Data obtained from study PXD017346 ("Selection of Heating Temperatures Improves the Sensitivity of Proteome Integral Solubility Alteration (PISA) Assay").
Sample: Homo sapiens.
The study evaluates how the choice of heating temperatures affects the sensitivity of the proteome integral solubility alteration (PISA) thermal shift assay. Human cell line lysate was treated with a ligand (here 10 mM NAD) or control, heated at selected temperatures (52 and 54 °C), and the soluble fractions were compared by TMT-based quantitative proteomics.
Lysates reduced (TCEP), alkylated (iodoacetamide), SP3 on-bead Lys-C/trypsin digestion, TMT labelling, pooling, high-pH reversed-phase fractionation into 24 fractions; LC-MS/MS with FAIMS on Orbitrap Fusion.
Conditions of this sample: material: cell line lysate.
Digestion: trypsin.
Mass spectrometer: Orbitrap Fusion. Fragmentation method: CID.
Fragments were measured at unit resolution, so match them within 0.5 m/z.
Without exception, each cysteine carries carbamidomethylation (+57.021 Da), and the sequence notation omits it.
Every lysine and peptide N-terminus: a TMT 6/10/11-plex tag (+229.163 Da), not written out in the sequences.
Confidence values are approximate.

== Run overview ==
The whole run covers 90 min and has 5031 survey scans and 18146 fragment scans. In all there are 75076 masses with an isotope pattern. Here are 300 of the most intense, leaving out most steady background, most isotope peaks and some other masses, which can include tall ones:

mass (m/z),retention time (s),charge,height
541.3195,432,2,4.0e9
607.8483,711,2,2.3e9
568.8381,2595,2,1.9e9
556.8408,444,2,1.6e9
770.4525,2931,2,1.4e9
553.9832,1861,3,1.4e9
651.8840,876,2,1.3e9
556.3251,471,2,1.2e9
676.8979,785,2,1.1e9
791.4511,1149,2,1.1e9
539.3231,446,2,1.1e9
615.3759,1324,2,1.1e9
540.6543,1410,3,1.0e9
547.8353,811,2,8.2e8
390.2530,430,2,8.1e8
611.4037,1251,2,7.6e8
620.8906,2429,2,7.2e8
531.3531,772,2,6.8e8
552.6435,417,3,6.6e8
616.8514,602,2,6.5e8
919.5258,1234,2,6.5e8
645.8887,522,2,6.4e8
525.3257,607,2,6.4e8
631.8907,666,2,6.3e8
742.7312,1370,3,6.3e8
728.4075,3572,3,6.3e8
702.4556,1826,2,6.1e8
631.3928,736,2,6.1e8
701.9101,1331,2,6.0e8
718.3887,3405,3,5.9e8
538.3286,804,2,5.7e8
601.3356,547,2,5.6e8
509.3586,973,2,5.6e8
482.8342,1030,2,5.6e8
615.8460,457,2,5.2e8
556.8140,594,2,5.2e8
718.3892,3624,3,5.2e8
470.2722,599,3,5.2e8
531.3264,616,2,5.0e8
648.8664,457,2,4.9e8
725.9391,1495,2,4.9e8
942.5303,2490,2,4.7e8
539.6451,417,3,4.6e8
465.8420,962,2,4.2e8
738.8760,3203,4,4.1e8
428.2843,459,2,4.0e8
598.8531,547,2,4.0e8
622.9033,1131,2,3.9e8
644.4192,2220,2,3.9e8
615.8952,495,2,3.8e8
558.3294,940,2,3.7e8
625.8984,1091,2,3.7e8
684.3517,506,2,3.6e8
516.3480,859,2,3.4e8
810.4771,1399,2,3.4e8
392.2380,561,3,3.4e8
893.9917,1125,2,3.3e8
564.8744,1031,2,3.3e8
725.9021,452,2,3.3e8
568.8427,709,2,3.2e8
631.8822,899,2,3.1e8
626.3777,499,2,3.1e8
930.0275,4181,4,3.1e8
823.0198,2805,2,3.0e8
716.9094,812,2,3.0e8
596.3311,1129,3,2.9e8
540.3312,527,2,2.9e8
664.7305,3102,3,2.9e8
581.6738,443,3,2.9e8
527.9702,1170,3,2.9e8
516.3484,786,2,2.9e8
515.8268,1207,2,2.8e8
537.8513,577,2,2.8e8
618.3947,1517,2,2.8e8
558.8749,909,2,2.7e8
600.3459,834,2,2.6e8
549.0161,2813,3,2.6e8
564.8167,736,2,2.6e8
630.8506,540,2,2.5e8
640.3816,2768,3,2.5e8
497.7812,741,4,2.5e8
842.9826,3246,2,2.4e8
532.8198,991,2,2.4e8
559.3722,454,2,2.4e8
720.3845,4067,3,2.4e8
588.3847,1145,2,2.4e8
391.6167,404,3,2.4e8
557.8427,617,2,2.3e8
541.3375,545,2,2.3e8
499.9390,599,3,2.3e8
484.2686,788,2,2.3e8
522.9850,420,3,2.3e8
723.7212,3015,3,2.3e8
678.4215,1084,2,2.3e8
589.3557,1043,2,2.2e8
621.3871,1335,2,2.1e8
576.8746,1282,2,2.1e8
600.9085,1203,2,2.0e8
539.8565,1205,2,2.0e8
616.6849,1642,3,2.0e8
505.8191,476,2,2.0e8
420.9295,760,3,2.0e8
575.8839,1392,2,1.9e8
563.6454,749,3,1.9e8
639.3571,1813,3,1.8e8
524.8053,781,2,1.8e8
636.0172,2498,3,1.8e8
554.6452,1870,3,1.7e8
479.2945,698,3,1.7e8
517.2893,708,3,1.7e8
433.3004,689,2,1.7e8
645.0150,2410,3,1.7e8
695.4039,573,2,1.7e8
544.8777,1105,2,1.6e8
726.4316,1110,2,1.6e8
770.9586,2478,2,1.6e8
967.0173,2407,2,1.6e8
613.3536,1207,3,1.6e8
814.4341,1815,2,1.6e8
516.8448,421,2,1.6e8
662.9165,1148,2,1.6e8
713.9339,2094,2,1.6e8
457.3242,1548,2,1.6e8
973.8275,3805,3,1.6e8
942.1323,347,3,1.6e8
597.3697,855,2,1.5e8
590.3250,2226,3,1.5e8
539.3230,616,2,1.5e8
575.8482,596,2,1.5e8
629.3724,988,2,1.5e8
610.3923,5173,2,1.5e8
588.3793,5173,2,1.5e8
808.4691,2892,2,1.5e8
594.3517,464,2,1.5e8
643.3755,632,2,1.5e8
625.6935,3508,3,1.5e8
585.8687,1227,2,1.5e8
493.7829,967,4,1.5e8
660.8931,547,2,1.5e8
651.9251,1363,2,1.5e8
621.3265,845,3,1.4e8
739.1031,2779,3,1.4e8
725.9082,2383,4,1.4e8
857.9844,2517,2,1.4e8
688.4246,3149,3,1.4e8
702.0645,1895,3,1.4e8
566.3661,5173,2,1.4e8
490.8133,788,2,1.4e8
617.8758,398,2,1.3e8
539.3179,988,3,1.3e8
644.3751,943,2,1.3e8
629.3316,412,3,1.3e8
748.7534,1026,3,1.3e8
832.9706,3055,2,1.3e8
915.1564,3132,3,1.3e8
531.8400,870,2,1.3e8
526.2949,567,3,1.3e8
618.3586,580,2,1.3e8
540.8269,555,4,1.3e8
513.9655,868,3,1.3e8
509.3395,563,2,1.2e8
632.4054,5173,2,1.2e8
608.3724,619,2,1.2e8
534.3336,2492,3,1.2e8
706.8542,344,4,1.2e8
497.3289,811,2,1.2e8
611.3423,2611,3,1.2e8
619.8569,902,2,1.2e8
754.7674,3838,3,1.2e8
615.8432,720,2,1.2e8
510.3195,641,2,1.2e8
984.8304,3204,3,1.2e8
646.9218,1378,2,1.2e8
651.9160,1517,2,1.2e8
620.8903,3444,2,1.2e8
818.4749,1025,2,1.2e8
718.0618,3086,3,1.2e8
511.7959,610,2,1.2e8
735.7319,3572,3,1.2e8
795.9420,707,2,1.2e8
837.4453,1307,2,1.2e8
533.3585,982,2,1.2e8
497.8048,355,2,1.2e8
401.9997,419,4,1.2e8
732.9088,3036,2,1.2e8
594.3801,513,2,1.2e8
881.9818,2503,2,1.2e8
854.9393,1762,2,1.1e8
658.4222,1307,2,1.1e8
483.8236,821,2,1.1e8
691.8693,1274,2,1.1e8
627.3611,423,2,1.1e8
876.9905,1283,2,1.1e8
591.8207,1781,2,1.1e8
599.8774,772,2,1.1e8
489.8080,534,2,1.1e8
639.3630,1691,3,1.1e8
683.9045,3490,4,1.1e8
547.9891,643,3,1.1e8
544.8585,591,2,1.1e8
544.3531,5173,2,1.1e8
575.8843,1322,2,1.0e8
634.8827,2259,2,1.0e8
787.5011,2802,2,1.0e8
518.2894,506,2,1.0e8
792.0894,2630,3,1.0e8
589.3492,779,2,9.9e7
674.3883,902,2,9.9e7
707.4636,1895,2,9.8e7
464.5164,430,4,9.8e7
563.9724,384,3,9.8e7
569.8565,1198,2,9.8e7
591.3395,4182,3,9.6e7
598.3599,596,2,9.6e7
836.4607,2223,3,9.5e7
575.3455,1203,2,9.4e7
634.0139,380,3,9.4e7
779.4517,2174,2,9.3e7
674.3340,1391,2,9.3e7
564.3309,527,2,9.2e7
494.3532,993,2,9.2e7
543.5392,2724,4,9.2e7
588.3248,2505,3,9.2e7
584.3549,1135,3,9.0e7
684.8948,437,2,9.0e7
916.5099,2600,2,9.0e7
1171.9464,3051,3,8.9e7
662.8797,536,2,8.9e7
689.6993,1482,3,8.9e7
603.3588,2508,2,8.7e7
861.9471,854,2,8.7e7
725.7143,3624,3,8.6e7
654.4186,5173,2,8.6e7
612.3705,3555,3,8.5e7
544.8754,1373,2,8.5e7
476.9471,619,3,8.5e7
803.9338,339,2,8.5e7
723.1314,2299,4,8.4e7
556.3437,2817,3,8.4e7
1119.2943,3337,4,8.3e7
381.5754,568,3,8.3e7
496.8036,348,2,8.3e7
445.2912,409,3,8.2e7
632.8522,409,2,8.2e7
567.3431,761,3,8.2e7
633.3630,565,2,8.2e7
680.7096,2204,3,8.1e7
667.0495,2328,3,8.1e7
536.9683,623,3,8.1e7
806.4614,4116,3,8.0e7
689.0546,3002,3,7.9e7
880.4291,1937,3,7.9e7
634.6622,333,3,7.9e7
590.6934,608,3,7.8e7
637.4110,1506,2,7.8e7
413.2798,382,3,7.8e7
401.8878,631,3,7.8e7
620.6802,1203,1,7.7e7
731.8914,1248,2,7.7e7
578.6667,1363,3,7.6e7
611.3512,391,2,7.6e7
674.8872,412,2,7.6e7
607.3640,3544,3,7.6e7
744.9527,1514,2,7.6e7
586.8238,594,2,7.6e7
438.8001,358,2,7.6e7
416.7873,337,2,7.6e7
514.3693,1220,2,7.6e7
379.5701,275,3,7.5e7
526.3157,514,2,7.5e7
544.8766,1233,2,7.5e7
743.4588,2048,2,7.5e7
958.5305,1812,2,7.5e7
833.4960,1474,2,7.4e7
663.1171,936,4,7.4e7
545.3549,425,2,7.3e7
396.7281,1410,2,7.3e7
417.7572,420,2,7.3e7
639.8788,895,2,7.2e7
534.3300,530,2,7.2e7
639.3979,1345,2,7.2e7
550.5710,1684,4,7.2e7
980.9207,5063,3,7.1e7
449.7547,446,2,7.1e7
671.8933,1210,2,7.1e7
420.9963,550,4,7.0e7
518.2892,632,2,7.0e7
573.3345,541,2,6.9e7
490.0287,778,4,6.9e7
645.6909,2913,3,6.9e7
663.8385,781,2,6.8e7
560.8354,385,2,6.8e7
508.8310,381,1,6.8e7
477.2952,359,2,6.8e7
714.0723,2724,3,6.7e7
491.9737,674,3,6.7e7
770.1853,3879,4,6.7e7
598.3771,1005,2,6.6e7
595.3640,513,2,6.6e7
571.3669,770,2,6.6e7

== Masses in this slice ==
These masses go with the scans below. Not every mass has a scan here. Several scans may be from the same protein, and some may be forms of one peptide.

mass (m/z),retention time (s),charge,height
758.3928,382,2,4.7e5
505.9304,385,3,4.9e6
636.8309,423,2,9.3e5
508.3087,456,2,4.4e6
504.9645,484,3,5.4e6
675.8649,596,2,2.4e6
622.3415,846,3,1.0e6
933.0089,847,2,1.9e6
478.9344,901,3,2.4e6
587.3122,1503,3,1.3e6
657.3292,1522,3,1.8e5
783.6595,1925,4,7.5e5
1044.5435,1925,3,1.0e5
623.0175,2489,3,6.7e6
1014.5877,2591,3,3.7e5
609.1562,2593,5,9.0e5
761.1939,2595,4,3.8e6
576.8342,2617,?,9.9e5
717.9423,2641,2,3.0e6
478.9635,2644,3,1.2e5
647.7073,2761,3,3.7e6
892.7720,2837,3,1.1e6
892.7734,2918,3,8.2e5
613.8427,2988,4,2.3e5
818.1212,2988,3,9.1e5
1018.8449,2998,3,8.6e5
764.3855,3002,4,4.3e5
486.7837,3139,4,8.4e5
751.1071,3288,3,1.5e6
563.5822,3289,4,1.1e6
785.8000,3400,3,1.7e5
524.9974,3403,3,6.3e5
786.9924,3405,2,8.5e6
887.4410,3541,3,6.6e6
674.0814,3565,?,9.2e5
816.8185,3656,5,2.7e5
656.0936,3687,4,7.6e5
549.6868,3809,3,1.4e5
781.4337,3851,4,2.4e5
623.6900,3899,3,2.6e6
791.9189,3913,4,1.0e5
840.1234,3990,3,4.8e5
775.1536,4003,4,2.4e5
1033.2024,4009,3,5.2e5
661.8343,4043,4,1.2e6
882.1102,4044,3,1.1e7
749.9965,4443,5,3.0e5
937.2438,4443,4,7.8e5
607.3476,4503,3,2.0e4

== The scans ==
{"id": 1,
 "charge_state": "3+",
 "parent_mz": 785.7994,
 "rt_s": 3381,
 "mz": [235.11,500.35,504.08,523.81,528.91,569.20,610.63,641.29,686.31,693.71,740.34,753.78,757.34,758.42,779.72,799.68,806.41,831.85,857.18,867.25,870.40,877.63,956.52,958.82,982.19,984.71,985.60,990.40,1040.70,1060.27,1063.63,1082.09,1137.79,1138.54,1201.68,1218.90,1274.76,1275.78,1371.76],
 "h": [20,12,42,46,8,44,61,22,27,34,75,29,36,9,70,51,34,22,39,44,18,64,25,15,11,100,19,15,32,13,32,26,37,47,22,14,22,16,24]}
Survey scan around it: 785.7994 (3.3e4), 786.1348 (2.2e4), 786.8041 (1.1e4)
Leading candidate: SVILDNLPHPYAIAVFK
P(correct): 0.99
Could also be: n/a
Peak annotations: 984.71 b7 | 740.34 b11^2 | 877.63 y6 | 569.20 y8^2 | 1137.79 y8 | 757.34 b5 | 806.41 y5 | 693.71 y4 | 1040.70 y7 | 686.31 y10^2 | 1371.76 y10 | 831.85 b13^2 | 1201.68 b9-17 | 1274.76 y9 | 985.60 b7 iso1 | 1275.78 y9 iso1 | 990.40 b16^2 | 1218.90 b9 | 758.42 b5 iso1

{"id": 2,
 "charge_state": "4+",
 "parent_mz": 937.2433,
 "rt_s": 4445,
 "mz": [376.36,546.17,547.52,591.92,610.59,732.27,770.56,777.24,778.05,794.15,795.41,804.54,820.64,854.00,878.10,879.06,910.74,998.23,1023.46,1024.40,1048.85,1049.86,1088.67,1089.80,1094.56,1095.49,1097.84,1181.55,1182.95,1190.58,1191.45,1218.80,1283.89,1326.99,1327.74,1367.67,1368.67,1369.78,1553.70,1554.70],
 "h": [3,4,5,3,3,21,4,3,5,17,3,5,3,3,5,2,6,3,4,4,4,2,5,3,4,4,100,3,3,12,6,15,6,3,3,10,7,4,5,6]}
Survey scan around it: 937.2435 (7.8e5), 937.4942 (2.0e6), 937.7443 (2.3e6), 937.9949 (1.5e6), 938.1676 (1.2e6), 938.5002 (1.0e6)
Leading candidate: CGVFGCIASGEWPTQLDVPHVITLGLVGLQHR
P(correct): 0.90
Could also be: n/a
Peak annotations: 794.15 y21^3 | 1190.58 y21^2 | 1367.67 b11 | 804.54 y7-18 | 547.52 y10^2 | 1553.70 b12 | 1023.46 b7 | 1048.85 y19^2 | 1094.56 b8 | 770.56 y14^2 | 1095.49 b8 iso1 | 546.17 b3 | 1181.55 b9 | 998.23 y18^2

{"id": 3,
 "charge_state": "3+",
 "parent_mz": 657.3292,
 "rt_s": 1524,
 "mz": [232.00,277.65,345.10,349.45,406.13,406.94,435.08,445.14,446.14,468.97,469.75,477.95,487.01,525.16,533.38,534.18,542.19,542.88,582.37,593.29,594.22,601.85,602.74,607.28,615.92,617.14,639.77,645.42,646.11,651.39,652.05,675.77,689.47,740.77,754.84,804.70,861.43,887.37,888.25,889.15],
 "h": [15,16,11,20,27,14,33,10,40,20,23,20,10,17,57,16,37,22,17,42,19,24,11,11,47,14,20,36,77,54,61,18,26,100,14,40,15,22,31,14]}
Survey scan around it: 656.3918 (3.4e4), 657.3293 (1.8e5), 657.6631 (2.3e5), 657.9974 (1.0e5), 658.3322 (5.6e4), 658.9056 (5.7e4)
Leading candidate: AGSHDNGSQFFFTLGR
P(correct): 0.99
Could also be: n/a
Peak annotations: 533.38 b9-18^2 | 651.39 precursor-18^3 | 615.92 b10^2 | 593.29 y5 | 446.14 y4 | 542.19 b9^2 | 435.08 b7^2 | 406.13 b6^2 | 689.47 b11^2 | 887.37 y7 | 349.45 b5^2 | 594.22 y5 iso1 | 582.37 b4 | 232.00 y2 | 345.10 y3 | 445.14 b3

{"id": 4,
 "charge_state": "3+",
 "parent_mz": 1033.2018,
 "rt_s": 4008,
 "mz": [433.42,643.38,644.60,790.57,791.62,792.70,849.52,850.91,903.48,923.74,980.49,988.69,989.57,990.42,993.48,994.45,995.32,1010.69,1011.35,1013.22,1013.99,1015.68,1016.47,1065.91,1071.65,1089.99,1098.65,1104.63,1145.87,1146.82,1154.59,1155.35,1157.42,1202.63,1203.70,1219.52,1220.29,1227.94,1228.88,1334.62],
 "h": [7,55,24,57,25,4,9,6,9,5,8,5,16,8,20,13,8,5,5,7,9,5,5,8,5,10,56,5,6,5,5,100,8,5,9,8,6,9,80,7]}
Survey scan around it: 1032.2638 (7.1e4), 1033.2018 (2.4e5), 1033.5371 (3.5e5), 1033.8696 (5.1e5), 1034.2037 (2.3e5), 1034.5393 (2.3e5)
Leading candidate: EQFSQGSPSNCLETSLAEIFPLGK
P(correct): 0.90
Could also be: n/a
Peak annotations: 790.57 y5 | 643.38 y4 | 791.62 y5 iso1 | 993.48 b7 | 994.45 b7 iso1 | 1227.94 b20^2 | 849.52 b5 | 903.48 y6 | 433.42 y2 | 1154.59 b19^2 | 1015.68 y7-17

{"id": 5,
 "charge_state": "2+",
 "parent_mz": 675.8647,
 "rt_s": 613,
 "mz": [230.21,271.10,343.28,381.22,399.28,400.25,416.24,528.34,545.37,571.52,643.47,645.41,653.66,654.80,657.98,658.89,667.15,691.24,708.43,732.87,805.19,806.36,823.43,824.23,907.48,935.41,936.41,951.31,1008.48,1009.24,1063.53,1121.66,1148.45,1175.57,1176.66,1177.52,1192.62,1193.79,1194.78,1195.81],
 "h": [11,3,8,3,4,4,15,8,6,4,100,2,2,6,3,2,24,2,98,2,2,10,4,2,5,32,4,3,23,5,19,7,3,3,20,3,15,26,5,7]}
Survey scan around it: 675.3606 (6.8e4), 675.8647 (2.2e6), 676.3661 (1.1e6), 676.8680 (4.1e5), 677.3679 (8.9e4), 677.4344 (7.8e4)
Leading candidate: LGQDYEQLR
P(correct): 0.99
Could also be: n/a
Peak annotations: 643.47 b4 | 708.43 y5 | 935.41 b6 | 667.15 precursor-18^2 | 1008.48 y8 | 1176.66 b8 | 1063.53 b7 | 416.24 y3 | 806.36 b5 or y6-17 | 343.28 b1 | 528.34 b3 | 545.37 y4 | 907.48 a6 | 399.28 y3-17 | 823.43 y6 | 936.41 b6 iso1 | 400.25 b2 | 271.10 y2-17 | 1177.52 b8 iso1

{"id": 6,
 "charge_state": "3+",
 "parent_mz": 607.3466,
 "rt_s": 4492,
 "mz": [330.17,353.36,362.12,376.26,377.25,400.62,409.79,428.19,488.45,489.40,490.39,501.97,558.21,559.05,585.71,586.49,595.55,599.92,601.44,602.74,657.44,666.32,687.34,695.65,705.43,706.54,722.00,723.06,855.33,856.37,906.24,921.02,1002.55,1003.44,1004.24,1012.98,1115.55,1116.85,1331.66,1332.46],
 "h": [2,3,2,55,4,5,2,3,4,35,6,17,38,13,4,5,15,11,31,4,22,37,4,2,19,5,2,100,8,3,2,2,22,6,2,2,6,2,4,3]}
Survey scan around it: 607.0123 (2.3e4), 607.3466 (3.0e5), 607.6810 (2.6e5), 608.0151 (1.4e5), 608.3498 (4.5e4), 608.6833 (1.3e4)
Leading candidate: SLFDYFLTDLK
P(correct): 0.99
Could also be: n/a
Peak annotations: 723.06 b10^2 | 376.26 y1 | 558.21 b7^2 | 666.32 b9^2 | 489.40 y2 | 601.44 precursor-18^3 | 1002.55 b6 | 657.44 b9-18^2 | 705.43 y4 | 501.97 b6^2 | 599.92 b8-18^2 | 855.33 b5 | 1115.55 b7 | 1003.44 b6 iso1 | 490.39 y2 iso1 | 706.54 y4 iso1 | 377.25 y1 iso1 | 1331.66 b9 | 856.37 b5 iso1 | 428.19 b5^2 | 353.36 y4^2 | 409.79 y5^2

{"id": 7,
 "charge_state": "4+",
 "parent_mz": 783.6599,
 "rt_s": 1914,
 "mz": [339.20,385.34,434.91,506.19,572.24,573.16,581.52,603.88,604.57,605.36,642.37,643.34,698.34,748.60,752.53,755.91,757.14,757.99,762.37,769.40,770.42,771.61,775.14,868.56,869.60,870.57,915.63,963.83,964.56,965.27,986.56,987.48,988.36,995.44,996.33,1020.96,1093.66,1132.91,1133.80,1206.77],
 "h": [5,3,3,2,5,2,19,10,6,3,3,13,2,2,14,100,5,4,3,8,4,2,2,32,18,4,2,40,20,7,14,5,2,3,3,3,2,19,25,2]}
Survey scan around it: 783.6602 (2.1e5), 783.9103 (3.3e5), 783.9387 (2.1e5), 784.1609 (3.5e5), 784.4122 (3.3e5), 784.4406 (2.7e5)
Leading candidate: WPQGAVPQLPPSAPATSEMTTTPERPR
P(correct): 0.90
Could also be: n/a
Peak annotations: 963.83 y18^2 | 868.56 b6 | 1132.91 y21^2 | 869.60 b6 iso1 | 752.53 b5-17 | 603.88 b9^2 | 769.40 b5 | 770.42 b5 iso1 | 1206.77 b9 | 698.34 b4 | 1093.66 b8

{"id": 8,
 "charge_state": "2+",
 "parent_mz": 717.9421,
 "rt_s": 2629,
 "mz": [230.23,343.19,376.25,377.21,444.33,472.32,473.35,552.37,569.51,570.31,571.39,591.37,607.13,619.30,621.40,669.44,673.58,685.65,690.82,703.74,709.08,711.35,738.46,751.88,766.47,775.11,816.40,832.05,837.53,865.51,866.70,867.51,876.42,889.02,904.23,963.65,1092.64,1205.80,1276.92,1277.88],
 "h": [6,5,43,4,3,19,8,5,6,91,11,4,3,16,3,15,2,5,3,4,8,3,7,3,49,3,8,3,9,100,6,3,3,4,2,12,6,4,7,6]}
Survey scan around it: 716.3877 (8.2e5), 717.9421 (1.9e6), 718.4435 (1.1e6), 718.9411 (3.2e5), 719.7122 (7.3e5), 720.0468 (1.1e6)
Leading candidate: LEFFVPPK
P(correct): 0.99
Could also be: n/a
Peak annotations: 865.51 b5 | 570.31 y3 | 766.47 b4 | 376.25 y1 | 472.32 b2 | 619.30 b3 | 669.44 y4 | 963.65 y6 | 571.39 y3 iso1 | 837.53 a5 | 473.35 y2 | 709.08 precursor-18^2 | 816.40 y5 | 738.46 a4 | 1092.64 y7 | 866.70 b5 iso1 | 552.37 y3-18 | 343.19 b1 | 377.21 y1 iso1 | 591.37 a3 | 444.33 a2

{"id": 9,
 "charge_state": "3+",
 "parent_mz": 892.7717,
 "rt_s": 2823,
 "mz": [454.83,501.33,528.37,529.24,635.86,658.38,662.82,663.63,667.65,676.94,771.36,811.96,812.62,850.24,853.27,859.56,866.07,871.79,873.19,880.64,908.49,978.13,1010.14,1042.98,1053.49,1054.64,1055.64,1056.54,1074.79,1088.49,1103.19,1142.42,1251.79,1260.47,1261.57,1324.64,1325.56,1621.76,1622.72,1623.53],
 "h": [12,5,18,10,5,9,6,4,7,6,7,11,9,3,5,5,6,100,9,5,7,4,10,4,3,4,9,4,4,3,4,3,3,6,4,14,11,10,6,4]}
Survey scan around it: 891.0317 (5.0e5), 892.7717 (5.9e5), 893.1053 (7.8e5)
Leading candidate: LADELHM(+15.99)PSLPEM(+15.99)MFGDNVLR
P(correct): 0.45
Could also be: LADELHM(+15.99)PSLPEMM(+15.99)FGDNVLR, 0.45
Peak annotations under the best match: 528.37 b7^2 | 1324.64 y11 | 454.83 b6^2 | 1325.56 y11 iso1 | 1010.14 y17^2 | 1621.76 y14 | 1055.64 b7 | 658.38 b4 | 771.36 b5 | 908.49 b6 | 662.82 y11^2 | 1622.72 y14 iso1 | 676.94 b10^2 | 1056.54 b7 iso1 | 1074.79 y18^2 | 1251.79 b20^2 | 1088.49 b17^2

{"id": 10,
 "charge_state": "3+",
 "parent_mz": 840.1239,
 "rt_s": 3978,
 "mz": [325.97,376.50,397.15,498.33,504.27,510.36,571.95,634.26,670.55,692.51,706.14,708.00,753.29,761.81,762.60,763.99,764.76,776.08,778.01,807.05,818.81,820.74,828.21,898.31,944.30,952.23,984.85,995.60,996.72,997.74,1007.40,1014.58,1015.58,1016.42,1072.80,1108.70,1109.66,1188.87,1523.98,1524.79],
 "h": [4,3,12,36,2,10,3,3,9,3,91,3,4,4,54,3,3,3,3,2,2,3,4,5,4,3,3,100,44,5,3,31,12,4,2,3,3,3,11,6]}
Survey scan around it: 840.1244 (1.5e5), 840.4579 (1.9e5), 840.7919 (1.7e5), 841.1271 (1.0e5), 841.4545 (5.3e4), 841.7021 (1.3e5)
Leading candidate: WSEPWVPVEALPPSPLELSR
P(correct): 0.90
Could also be: n/a
Peak annotations: 995.60 y9 | 706.14 b10^2 | 762.60 b11^2 | 996.72 y9 iso1 | 498.33 y9^2 | 1014.58 b6 | 1015.58 b6 iso1 | 1523.98 b11 | 670.55 b9^2 | 1524.79 b11 iso1 | 944.30 y17^2 | 1108.70 y10 | 1109.66 y10 iso1 | 504.27 y4 | 1072.80 b17^2

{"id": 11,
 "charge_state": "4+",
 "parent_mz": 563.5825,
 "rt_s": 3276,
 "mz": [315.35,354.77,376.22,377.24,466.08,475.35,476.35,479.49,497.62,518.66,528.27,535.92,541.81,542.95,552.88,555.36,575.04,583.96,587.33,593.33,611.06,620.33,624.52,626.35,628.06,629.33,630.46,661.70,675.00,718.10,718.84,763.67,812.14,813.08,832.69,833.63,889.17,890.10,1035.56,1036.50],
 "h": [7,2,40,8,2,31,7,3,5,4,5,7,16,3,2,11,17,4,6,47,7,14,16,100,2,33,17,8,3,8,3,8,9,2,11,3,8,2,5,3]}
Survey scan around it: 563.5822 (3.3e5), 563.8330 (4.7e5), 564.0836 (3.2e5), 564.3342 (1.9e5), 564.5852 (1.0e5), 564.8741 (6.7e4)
Leading candidate: QAVTPPGLQEAINDLVK
P(correct): 0.90
Could also be: n/a
Peak annotations: 626.35 b10^2 | 376.22 y1 | 629.33 b4 | 475.35 y2 | 630.46 b4 iso1 | 832.69 b14^2 | 812.14 y13^2 | 889.17 b15^2 | 661.70 b11^2 | 763.67 y12^2 | 377.24 y1 iso1 | 718.10 b12^2 | 476.35 y2 iso1 | 528.27 b3

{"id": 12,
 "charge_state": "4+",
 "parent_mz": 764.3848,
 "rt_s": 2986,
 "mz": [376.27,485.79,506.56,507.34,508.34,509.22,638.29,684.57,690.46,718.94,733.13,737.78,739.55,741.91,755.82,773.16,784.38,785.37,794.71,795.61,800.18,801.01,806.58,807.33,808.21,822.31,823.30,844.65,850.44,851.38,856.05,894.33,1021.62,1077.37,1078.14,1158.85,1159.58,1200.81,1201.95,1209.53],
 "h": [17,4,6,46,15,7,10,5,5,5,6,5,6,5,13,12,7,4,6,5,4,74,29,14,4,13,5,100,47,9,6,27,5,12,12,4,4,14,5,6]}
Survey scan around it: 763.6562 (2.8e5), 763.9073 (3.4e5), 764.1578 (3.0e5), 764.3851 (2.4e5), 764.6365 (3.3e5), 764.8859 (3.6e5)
Leading candidate: AVLIDEVCTMNDGPHSALYTMMK
P(correct): 0.90
Could also be: n/a
Peak annotations: 507.34 y2 | 376.27 y1 | 508.34 y2 iso1 | 1077.37 b18^2 | 638.29 y3 | 733.13 y11^2 | 739.55 y4 | 1158.85 b19^2

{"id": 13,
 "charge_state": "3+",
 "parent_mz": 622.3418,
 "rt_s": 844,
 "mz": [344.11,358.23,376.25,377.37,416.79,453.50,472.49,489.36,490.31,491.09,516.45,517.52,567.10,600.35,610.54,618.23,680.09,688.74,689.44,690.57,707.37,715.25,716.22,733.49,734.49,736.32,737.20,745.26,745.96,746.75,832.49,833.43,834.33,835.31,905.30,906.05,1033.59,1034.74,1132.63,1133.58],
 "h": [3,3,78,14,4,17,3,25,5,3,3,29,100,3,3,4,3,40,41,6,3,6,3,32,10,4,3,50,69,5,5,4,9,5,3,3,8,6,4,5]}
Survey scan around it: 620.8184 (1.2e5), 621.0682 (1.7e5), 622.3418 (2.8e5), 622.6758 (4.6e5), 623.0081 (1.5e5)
Leading candidate: VM(+15.99)ETQAQVDELK
P(correct): 0.99
Could also be: n/a
Peak annotations: 567.10 b8^2 | 376.25 y1 | 745.26 b11^2 | 688.74 b10^2 | 733.49 y4 | 517.52 b7^2 | 489.36 y2 | 453.50 b6^2 | 377.37 y1 iso1 | 734.49 y4 iso1 | 834.33 b5 | 1033.59 b7 | 1034.74 b7 iso1 | 490.31 y2 iso1 | 835.31 b5 iso1 | 832.49 y5 | 618.23 y3 | 416.79 y5^2 | 736.32 b11-18^2 | 1132.63 b8 | 905.30 b6 | 516.45 y7^2 | 600.35 y3-18

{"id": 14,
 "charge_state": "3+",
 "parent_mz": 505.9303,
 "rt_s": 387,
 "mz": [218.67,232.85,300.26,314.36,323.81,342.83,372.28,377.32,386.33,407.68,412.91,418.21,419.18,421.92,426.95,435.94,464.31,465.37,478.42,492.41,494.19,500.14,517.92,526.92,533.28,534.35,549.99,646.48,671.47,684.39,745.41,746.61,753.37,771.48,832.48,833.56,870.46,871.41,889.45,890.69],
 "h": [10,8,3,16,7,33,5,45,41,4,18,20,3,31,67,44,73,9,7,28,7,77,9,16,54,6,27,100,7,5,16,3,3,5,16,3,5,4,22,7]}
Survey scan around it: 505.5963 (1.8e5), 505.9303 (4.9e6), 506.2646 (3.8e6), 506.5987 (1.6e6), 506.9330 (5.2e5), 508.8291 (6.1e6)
Leading candidate: PHYGSVLDNER
P(correct): 0.99
Could also be: n/a
Peak annotations: 646.48 y5 | 500.14 precursor-18^3 | 464.31 b2 | 426.95 b6-18^2 | 533.28 y4 | 377.32 b5-18^2 | 435.94 b6^2 | 386.33 b5^2 | 342.83 b4^2 | 492.41 b7^2 | 549.99 b8^2 | 889.45 y8 | 418.21 y3 | 526.92 y9^2 | 745.41 y6 | 832.48 y7 | 314.36 b3^2 | 517.92 y9-18^2 | 465.37 b2 iso1 | 232.85 b2^2 | 671.47 b10^2 | 323.81 y5^2 | 534.35 y4 iso1 | 771.48 b5 | 870.46 b6 | 684.39 b4 | 407.68 y7-18^2 | 833.56 y7 iso1 | 753.37 b5-18 | 419.18 y3 iso1

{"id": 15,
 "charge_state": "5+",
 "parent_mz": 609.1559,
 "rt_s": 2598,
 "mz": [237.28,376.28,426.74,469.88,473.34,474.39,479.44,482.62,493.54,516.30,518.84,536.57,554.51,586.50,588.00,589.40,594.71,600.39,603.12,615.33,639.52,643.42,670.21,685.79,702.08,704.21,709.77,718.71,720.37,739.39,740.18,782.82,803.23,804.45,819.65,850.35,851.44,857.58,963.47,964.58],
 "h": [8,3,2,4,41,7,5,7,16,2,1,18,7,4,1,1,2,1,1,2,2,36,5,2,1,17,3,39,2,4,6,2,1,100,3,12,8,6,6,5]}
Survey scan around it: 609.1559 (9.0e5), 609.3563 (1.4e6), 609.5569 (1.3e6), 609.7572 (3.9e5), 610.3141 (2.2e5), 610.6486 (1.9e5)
Leading candidate: KPPLAAALGEAEPPGPVDATDLPK
P(correct): 0.90
Could also be: n/a
Peak annotations: 804.45 b12^2 | 473.34 y2 | 718.71 y12^2 | 704.21 b10^2 | 237.28 y2^2 | 474.39 y2 iso1 | 554.51 b7^2 | 739.39 b11^2 | 586.50 y3 | 376.28 y1 | 639.52 b9^2

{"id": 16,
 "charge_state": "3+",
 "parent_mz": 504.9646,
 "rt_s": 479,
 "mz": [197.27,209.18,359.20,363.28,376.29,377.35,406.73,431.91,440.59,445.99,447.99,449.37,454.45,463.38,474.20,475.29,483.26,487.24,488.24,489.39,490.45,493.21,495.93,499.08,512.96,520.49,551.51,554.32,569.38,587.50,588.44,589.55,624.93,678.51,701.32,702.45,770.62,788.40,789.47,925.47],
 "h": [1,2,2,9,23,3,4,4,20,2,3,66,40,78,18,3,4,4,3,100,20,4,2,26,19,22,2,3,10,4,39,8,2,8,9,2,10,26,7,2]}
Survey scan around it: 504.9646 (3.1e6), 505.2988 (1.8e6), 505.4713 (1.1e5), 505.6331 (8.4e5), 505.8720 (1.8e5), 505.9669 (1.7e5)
Leading candidate: EDINSHVIK
P(correct): 0.99
Could also be: n/a
Peak annotations: 489.39 y2 | 463.38 b6^2 | 454.45 b6-18^2 | 588.44 y3 | 788.40 b5 | 499.08 precursor-18^3 | 376.29 y1 | 520.49 y7^2 | 490.45 y2 iso1 | 512.96 b7^2 | 474.20 b2 | 701.32 b4 | 363.28 y4^2 | 589.55 y3 iso1 | 789.47 b5 iso1 | 587.50 b3 | 406.73 y5^2 | 377.35 y1 iso1 | 475.29 b2 iso1 | 702.45 b4 iso1 | 359.20 b1 | 925.47 b6

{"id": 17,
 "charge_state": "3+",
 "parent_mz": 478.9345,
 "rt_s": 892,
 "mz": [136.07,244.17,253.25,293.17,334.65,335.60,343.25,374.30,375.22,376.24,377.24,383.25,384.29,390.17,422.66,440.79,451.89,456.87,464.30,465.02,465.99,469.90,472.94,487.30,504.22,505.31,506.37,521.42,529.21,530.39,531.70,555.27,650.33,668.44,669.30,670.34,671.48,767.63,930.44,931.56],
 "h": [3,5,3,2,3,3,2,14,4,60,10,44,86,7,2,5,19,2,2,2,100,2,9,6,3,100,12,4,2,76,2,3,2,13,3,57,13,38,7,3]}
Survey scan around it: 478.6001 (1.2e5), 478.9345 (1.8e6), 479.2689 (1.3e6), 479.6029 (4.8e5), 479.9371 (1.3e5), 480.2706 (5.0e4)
Leading candidate: LPDDPYEK
P(correct): 0.99
Could also be: n/a
Peak annotations: 465.99 b6^2 | 505.31 y2 | 384.29 b5^2 | 530.39 b7^2 | 376.24 y1 | 670.34 b4 | 383.25 y4^2 | 374.30 y4-18^2 | 671.48 b4 iso1 | 668.44 y3 | 506.37 y2 iso1 | 377.24 y1 iso1 | 472.94 precursor-18^3 | 930.44 b6 | 487.30 y2-18 | 440.79 y5^2 | 521.42 b7-18^2 | 555.27 b3 | 334.65 y3^2 | 931.56 b6 iso1 | 669.30 y3 iso1 | 253.25 y2^2 | 136.07 imm(Y) | 650.33 y3-18 | 343.25 b1

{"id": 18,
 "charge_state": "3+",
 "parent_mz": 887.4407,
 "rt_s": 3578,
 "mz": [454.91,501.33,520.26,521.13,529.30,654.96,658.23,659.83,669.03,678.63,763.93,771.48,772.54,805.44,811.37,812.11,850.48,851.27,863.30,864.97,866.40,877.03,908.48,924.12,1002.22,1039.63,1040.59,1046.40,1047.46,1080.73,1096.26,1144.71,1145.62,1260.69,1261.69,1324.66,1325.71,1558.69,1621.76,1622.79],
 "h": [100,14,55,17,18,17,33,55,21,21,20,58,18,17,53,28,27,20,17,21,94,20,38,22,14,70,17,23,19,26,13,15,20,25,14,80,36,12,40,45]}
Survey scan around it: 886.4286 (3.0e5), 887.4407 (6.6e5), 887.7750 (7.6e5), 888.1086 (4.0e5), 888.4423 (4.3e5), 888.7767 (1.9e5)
Leading candidate: LADELHMPSLPEMM(+15.99)FGDNVLR
P(correct): 0.45
Could also be: LADELHMPSLPEM(+15.99)MFGDNVLR, 0.40
Peak annotations under the best match: 454.91 b6^2 | 1324.66 y11 | 1039.63 b7 | 771.48 b5 | 520.26 b7^2 | 659.83 b10-18^2 | 811.37 y14^2 | 1622.79 y14 iso1 | 1621.76 y14 | 908.48 b6 | 1325.71 y11 iso1 | 658.23 b4 | 1080.73 b17^2 | 669.03 b10^2 | 877.03 y15^2 | 772.54 b5 iso1 | 529.30 b3 | 1040.59 b7 iso1 | 1002.22 y17^2 | 501.33 y4

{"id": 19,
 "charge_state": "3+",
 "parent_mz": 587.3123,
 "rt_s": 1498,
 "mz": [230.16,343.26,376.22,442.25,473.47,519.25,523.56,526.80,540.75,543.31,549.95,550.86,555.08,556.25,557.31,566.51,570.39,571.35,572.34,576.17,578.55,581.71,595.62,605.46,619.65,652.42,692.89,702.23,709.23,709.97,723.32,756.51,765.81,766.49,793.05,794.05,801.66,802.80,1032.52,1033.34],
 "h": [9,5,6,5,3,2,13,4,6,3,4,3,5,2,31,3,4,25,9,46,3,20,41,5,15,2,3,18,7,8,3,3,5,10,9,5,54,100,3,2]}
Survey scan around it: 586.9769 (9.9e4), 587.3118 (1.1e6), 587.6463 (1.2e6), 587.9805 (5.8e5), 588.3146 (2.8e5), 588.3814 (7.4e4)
Leading candidate: no peptide assigned

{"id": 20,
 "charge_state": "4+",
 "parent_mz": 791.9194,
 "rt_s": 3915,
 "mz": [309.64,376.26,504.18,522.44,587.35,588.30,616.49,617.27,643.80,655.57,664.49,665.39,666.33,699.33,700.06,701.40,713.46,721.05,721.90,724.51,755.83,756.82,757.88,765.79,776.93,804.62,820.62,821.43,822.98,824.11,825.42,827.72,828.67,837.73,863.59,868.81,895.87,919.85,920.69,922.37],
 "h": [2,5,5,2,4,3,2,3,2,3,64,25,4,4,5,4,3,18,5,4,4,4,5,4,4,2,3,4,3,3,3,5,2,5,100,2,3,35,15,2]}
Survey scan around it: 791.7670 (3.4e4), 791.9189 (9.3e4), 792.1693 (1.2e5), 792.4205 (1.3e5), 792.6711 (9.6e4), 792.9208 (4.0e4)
Leading candidate: ENEFYMQLLQQALPPEQQMLQK
P(correct): 0.90
Could also be: n/a
Peak annotations: 664.49 y9^2 | 919.85 b13^2 | 721.05 y10^2 | 376.26 y1 | 820.62 y12^2

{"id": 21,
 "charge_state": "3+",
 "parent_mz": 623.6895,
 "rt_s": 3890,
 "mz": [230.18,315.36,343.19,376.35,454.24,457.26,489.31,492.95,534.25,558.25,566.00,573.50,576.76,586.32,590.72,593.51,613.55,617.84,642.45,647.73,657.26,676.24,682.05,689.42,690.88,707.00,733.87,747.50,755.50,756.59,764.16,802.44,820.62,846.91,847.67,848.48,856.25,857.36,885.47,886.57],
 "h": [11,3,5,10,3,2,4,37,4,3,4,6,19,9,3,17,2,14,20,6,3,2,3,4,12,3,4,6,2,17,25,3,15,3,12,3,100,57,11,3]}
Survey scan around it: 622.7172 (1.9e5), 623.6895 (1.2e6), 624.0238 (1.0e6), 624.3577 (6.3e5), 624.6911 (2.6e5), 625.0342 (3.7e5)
Leading candidate: INEAVECLLSLK with a sodium ion in place of a proton (+21.982 Da); the site is not settled
P(correct): 0.90
Could also be: n/a
Peak annotations: 764.16 y11^2 | 642.45 y9^2 | 617.84 precursor-18^3 | 690.88 b10^2 | 376.35 y1 | 586.32 b3 | 747.50 b11^2 | 343.19 b1 | 489.31 y2 | 534.25 b7^2 | 689.42 y4 | 657.26 b4 | 707.00 y10^2 | 590.72 b8^2 | 802.44 y5 | 454.24 b6^2 | 457.26 b2

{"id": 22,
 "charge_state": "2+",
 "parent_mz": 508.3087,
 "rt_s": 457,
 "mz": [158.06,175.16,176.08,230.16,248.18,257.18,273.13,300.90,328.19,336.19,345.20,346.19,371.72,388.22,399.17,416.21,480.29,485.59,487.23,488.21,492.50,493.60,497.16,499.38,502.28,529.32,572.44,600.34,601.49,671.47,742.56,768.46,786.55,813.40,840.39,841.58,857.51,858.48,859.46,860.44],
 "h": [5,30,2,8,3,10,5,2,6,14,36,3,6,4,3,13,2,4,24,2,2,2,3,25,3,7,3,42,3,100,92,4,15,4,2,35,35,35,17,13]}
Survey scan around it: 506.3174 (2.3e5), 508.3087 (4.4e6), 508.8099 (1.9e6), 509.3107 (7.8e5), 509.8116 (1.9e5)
Leading candidate: EQLAAVR
P(correct): 0.80
Could also be: another sequence or form, 0.20
Peak annotations: 671.47 b4 | 742.56 b5 | 600.34 b3 | 345.20 y3 | 841.58 b6 | 175.16 y1 | 499.38 precursor-18^2 | 487.23 b2 | 416.21 y4 | 257.18 y2-17 | 529.32 y5 | 328.19 y3-17 | 158.06 y1-17 | 601.49 b3 iso1 | 399.17 y4-17 | 572.44 a3 | 488.21 b2 iso1

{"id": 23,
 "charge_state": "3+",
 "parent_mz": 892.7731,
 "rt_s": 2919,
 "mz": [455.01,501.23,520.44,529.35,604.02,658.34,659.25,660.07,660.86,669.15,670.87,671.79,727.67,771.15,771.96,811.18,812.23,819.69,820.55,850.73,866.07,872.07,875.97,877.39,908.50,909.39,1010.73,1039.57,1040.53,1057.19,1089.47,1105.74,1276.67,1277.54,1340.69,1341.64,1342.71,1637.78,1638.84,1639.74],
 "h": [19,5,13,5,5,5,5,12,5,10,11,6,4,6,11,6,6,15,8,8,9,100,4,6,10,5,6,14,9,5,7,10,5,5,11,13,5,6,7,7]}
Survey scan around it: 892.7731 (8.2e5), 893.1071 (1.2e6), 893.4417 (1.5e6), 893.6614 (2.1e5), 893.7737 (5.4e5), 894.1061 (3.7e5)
Leading candidate: LADELHMPSLPEM(+15.99)M(+15.99)FGDNVLR
P(correct): 0.90
Could also be: n/a
Peak annotations: 455.01 b6^2 | 819.69 y14^2 | 1039.57 b7 | 520.44 b7^2 | 660.07 b10-18^2 | 1340.69 y11 | 670.87 y11^2 | 908.50 b6 | 669.15 b10^2 | 1040.53 b7 iso1 | 1638.84 y14 iso1 | 1637.78 y14 | 771.15 y13^2 | 658.34 b4 | 529.35 b3 | 909.39 b6 iso1 | 875.97 y15-18^2 | 727.67 y12^2

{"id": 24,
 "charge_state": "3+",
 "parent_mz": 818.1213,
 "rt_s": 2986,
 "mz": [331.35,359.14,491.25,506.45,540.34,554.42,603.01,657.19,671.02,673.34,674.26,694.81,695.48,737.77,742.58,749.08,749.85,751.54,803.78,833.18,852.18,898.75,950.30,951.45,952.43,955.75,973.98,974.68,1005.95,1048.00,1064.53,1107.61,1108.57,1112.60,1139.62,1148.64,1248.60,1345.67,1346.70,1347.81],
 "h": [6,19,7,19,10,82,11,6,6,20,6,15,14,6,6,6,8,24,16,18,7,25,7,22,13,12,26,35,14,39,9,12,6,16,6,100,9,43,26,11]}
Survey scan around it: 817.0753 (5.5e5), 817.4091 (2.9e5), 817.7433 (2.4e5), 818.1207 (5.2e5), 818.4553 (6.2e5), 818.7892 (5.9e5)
Leading candidate: EFPFKPPSIYMITPNGR
P(correct): 0.99
Could also be: n/a
Peak annotations: 554.42 b5^2 | 1345.67 y12 | 1048.00 y16^2 | 973.98 y15^2 | 1346.70 y12 iso1 | 898.75 b11^2 | 751.54 b9^2 | 951.45 y8 | 673.34 y12^2 | 359.14 b1 | 833.18 b10^2 | 694.81 b8^2 | 1005.95 b13^2 | 952.43 y8 iso1 | 1107.61 b5 | 603.01 b6^2 | 1248.60 y11 | 1064.53 y9 | 852.18 y13^2 | 657.19 y6 | 1139.62 b16^2 | 742.58 b9-18^2 | 1108.57 b5 iso1

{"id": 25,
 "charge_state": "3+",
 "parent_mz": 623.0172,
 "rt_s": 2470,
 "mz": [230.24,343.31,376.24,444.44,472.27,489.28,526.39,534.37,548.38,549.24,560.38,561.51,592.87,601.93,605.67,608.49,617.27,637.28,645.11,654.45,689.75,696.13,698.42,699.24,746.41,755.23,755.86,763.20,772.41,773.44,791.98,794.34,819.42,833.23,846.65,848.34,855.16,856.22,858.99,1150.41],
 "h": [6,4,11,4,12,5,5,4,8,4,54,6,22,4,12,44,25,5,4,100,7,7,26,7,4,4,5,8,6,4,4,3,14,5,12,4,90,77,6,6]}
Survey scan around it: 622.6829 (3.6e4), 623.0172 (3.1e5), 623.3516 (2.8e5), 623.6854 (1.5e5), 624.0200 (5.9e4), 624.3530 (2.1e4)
Leading candidate: LEICNLTPDALK plus a sodium ion in place of a proton (+21.982 Da), site not determined
P(correct): 0.90
Could also be: n/a
Peak annotations: 654.45 b9^2 | 560.38 y3 | 698.42 y10^2 | 617.27 precursor-18^3 | 472.27 b2 | 376.24 y1 | 763.20 y11^2 | 561.51 y3 iso1 | 489.28 y2 | 746.41 b11^2 | 343.31 b1 | 794.34 y5

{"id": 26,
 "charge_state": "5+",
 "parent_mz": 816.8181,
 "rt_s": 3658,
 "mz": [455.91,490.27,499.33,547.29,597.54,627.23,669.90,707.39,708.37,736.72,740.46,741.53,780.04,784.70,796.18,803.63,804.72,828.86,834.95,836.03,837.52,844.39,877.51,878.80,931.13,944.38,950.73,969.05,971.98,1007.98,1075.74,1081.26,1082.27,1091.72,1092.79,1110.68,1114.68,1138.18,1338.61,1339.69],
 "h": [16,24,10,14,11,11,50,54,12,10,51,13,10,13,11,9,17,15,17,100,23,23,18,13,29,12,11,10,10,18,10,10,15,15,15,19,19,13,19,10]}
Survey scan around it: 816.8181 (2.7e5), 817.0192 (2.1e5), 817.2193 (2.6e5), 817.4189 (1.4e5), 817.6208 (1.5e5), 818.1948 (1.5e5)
Leading candidate: IFHLPPQEDTYVEVDLEHEWTIPSHMPFSK
P(correct): 0.90
Could also be: n/a
Peak annotations: 707.39 y4 | 740.46 b4 | 490.27 b2 | 837.52 b5 | 804.72 y18^3 | 741.53 b4 iso1 | 708.37 y4 iso1 | 627.23 b3

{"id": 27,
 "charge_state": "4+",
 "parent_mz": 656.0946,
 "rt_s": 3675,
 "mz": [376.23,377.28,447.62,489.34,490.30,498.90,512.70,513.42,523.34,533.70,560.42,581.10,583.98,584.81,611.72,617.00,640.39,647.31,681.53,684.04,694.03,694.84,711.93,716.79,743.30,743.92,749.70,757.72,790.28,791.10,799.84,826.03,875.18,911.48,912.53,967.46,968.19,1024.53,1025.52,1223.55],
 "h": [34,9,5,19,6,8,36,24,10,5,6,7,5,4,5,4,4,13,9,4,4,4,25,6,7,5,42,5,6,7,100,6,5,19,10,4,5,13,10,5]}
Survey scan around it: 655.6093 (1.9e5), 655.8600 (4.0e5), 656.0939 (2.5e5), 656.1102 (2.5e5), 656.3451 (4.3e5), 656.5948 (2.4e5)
Leading candidate: IYFGSNIPNMFVDSSCALK
P(correct): 0.90
Could also be: n/a
Peak annotations: 799.84 y12^2 | 512.70 b7^2 | 376.23 y1 | 911.48 b6 | 489.34 y2 | 1024.53 b7 | 912.53 b6 iso1 | 1025.52 b7 iso1 | 377.28 y1 iso1 | 490.30 y2 iso1 | 560.42 y3 | 694.03 y10^2 | 684.04 b10^2

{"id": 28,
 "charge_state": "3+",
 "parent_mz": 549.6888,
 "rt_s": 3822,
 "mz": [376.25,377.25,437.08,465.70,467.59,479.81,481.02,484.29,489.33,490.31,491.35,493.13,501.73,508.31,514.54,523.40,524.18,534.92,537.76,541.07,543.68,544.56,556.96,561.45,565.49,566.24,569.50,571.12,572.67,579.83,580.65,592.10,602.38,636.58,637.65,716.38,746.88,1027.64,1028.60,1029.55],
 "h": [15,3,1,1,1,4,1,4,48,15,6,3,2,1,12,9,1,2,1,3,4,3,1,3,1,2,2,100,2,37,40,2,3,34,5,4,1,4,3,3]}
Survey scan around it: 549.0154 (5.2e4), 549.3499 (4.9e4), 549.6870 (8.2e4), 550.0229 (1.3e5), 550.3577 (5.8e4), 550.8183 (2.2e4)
Leading candidate: YPLLLESIIK
P(correct): 0.99
Could also be: n/a
Peak annotations: 571.12 b8-18^2 | 489.33 y2 | 579.83 b8^2 or y8^2 | 636.58 b9^2 | 376.25 y1 | 514.54 b7-18^2 or y7-17^2 | 716.38 b4 | 543.68 precursor-18^3 | 479.81 b6^2 | 377.25 y1 iso1 | 602.38 y3

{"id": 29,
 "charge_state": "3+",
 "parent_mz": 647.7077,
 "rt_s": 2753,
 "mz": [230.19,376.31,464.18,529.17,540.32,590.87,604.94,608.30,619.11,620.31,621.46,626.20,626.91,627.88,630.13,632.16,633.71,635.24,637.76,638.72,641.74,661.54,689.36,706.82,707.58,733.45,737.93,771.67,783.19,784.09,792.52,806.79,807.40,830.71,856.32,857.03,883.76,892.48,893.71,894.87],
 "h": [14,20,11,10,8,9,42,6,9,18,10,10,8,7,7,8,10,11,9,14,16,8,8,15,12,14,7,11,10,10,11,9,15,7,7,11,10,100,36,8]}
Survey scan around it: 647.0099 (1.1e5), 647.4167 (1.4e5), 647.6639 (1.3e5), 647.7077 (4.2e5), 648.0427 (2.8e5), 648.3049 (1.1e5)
Leading candidate: VAESTQVLELPFK with a sodium ion in place of a proton (+21.982 Da); the site is not settled
P(correct): 0.40
Could also be: another sequence or form, 0.60
Peak annotations: 604.94 b9^2 | 376.31 y1 | 620.31 y3 | 641.74 precursor-18^3 | 807.40 y12^2 | 733.45 y4 | 771.67 y11^2 | 621.46 y3 iso1 | 661.54 b10^2 | 540.32 b8^2

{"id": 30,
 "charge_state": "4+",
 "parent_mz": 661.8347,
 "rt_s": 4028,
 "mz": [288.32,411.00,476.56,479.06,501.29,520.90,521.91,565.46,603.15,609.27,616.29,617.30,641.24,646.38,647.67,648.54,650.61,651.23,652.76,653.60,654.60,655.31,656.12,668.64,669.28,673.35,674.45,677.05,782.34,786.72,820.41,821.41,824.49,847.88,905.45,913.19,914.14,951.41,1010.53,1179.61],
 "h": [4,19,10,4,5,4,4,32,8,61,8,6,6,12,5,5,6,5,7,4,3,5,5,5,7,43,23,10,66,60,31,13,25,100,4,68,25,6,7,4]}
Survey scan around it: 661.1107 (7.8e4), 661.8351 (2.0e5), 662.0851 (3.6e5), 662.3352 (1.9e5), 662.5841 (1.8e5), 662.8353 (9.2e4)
Leading candidate: LADELHMPSLPEMMFGDNVLR
P(correct): 0.90
Could also be: n/a
Peak annotations: 847.88 b13^2 | 913.19 b14^2 | 782.34 b12^2 | 673.35 y6 | 820.41 y7 | 674.45 y6 iso1 | 411.00 y7^2 | 821.41 y7 iso1 | 476.56 y8^2 | 616.29 y5 | 951.41 y8 | 288.32 y2

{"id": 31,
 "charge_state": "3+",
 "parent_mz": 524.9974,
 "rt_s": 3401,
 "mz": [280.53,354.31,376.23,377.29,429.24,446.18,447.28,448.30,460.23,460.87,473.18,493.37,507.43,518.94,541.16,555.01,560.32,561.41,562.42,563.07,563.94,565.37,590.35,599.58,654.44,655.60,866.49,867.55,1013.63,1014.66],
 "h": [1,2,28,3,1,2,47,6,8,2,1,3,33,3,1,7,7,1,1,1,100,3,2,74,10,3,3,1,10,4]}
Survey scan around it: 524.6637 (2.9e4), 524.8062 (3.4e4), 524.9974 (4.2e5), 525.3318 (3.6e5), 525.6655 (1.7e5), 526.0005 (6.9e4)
Leading candidate: PLTLPDFLAK
P(correct): 0.99
Could also be: n/a
Peak annotations: 563.94 b8^2 | 599.58 b9^2 | 447.28 y2 | 507.43 b7^2 | 376.23 y1 | 654.44 b4 | 1013.63 b7 | 460.23 y6^2 | 555.01 b8-18^2 | 560.32 y3 | 448.30 y2 iso1 | 1014.66 b7 iso1 | 866.49 b6 | 377.29 y1 iso1 | 518.94 precursor-18^3 | 655.60 b4 iso1 | 590.35 b9-18^2 | 867.55 b6 iso1 | 561.41 y3 iso1

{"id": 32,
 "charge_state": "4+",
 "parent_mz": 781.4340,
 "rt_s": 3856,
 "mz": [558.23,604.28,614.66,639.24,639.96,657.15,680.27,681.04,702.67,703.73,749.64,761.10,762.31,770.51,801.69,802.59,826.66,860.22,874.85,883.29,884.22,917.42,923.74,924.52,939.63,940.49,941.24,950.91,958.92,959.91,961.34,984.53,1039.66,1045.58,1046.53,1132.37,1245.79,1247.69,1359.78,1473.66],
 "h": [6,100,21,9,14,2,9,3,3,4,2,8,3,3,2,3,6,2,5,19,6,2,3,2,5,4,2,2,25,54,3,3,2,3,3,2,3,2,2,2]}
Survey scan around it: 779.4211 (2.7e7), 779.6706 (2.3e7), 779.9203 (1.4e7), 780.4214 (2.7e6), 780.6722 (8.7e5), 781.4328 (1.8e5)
Leading candidate: IVDVNFQSLLDEDQAPPSSLLVHK
P(correct): 0.90
Could also be: n/a
Peak annotations: 604.28 y9^2 | 958.92 b15^2 | 883.29 y14^2 | 680.27 b10^2 | 761.10 y12^2 | 939.63 y15^2 | 1245.79 b9 | 923.74 b14^2 | 770.51 b5 | 1045.58 b7

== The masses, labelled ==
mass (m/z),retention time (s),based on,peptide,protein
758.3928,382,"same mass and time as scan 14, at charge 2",PHYGSVLDNER,IQGAP1
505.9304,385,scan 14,PHYGSVLDNER,IQGAP1
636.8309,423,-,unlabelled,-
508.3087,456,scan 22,EQLAAVR (uncertain),-
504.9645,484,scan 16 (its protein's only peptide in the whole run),EDINSHVIK,CCDC186 (rests on one peptide)
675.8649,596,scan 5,LGQDYEQLR,CAPN1
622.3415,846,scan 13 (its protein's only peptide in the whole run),VM(+15.99)ETQAQVDELK,VAMP7 (rests on one peptide)
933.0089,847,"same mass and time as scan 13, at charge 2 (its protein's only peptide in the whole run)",VM(+15.99)ETQAQVDELK,VAMP7 (rests on one peptide)
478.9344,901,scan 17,LPDDPYEK,GSTO1
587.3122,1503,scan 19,unlabelled,-
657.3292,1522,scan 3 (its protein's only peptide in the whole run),AGSHDNGSQFFFTLGR,CWC27 (rests on one peptide)
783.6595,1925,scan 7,WPQGAVPQLPPSAPATSEMTTTPERPR,CAD
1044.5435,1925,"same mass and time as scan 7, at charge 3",WPQGAVPQLPPSAPATSEMTTTPERPR,CAD
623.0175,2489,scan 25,LEICNLTPDALK + a sodium ion in place of a proton (+21.982 Da) (site open),CAPN1
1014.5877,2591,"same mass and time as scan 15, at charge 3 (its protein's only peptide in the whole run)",KPPLAAALGEAEPPGPVDATDLPK,CCNK (rests on one peptide)
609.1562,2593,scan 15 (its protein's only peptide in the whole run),KPPLAAALGEAEPPGPVDATDLPK,CCNK (rests on one peptide)
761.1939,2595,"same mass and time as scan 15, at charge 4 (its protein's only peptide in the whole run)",KPPLAAALGEAEPPGPVDATDLPK,CCNK (rests on one peptide)
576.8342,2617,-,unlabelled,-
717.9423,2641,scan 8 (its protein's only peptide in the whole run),LEFFVPPK,SH2B1 (or a close relative) (rests on one peptide)
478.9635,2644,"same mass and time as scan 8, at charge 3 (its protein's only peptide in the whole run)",LEFFVPPK,SH2B1 (or a close relative) (rests on one peptide)
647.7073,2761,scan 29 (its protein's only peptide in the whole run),"VAESTQVLELPFK and a sodium ion in place of a proton (+21.982 Da), position not fixed by the fragments (only a guess)","SERPINC1 of Bos taurus, a contaminant, if the peptide is right (rests on one peptide)"
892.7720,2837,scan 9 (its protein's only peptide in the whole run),LADELHM(+15.99)PSLPEM(+15.99)MFGDNVLR (site uncertain),TIPRL (rests on one peptide)
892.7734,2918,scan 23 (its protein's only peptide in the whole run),LADELHMPSLPEM(+15.99)M(+15.99)FGDNVLR,TIPRL (rests on one peptide)
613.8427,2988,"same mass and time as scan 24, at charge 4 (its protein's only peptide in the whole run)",EFPFKPPSIYMITPNGR,UBE2J2 (rests on one peptide)
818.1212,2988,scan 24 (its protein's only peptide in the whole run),EFPFKPPSIYMITPNGR,UBE2J2 (rests on one peptide)
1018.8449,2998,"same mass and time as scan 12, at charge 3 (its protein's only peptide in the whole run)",AVLIDEVCTMNDGPHSALYTMMK,PUM1 (or a close relative) (rests on one peptide)
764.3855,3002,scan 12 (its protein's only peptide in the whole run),AVLIDEVCTMNDGPHSALYTMMK,PUM1 (or a close relative) (rests on one peptide)
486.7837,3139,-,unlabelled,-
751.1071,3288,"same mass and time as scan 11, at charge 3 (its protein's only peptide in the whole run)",QAVTPPGLQEAINDLVK,PGM3 (rests on one peptide)
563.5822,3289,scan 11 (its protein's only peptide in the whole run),QAVTPPGLQEAINDLVK,PGM3 (rests on one peptide)
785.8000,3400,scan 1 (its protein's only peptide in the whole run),SVILDNLPHPYAIAVFK,SORL1 (rests on one peptide)
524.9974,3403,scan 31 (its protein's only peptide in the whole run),PLTLPDFLAK,ADA (rests on one peptide)
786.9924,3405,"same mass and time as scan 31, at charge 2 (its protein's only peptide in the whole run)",PLTLPDFLAK,ADA (rests on one peptide)
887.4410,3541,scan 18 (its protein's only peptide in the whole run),LADELHMPSLPEMM(+15.99)FGDNVLR (site uncertain),TIPRL (rests on one peptide)
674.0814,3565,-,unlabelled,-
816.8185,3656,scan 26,IFHLPPQEDTYVEVDLEHEWTIPSHMPFSK,CAD
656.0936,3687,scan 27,IYFGSNIPNMFVDSSCALK,ERLIN1
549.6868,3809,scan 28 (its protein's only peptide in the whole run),YPLLLESIIK,ARHGEF11 (rests on one peptide)
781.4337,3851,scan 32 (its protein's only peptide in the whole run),IVDVNFQSLLDEDQAPPSSLLVHK,KNL1 (rests on one peptide)
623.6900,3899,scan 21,"INEAVECLLSLK and a sodium ion in place of a proton (+21.982 Da), position not fixed by the fragments",EPRS1
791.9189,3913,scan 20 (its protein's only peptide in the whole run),ENEFYMQLLQQALPPEQQMLQK,MACO1 (rests on one peptide)
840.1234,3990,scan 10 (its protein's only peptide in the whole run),WSEPWVPVEALPPSPLELSR,WDR62 (rests on one peptide)
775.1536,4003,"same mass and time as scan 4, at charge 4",EQFSQGSPSNCLETSLAEIFPLGK,TIGAR
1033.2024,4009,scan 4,EQFSQGSPSNCLETSLAEIFPLGK,TIGAR
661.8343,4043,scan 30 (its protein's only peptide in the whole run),LADELHMPSLPEMMFGDNVLR,TIPRL (rests on one peptide)
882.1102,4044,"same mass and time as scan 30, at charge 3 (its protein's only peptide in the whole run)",LADELHMPSLPEMMFGDNVLR,TIPRL (rests on one peptide)
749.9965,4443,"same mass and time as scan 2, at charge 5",CGVFGCIASGEWPTQLDVPHVITLGLVGLQHR,PPAT
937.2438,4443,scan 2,CGVFGCIASGEWPTQLDVPHVITLGLVGLQHR,PPAT
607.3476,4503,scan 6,SLFDYFLTDLK,TIGAR

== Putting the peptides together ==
- Scans 4 and 6: 2 peptides of Fructose-2,6-bisphosphatase TIGAR (TIGAR, Q9NQ88). These scans cover residues 151-174 and 204-214 of its 270 residues.
- Scans 5 and 25: 2 peptides of Calpain-1 catalytic subunit (CAPN1, P07384). These scans cover residues 38-46 and 348-359 of its 714 residues.
- Scans 7 and 26: 2 peptides of Multifunctional protein CAD (CAD, P27708). These scans cover residues 1739-1768 and 1812-1838 of its 2225 residues.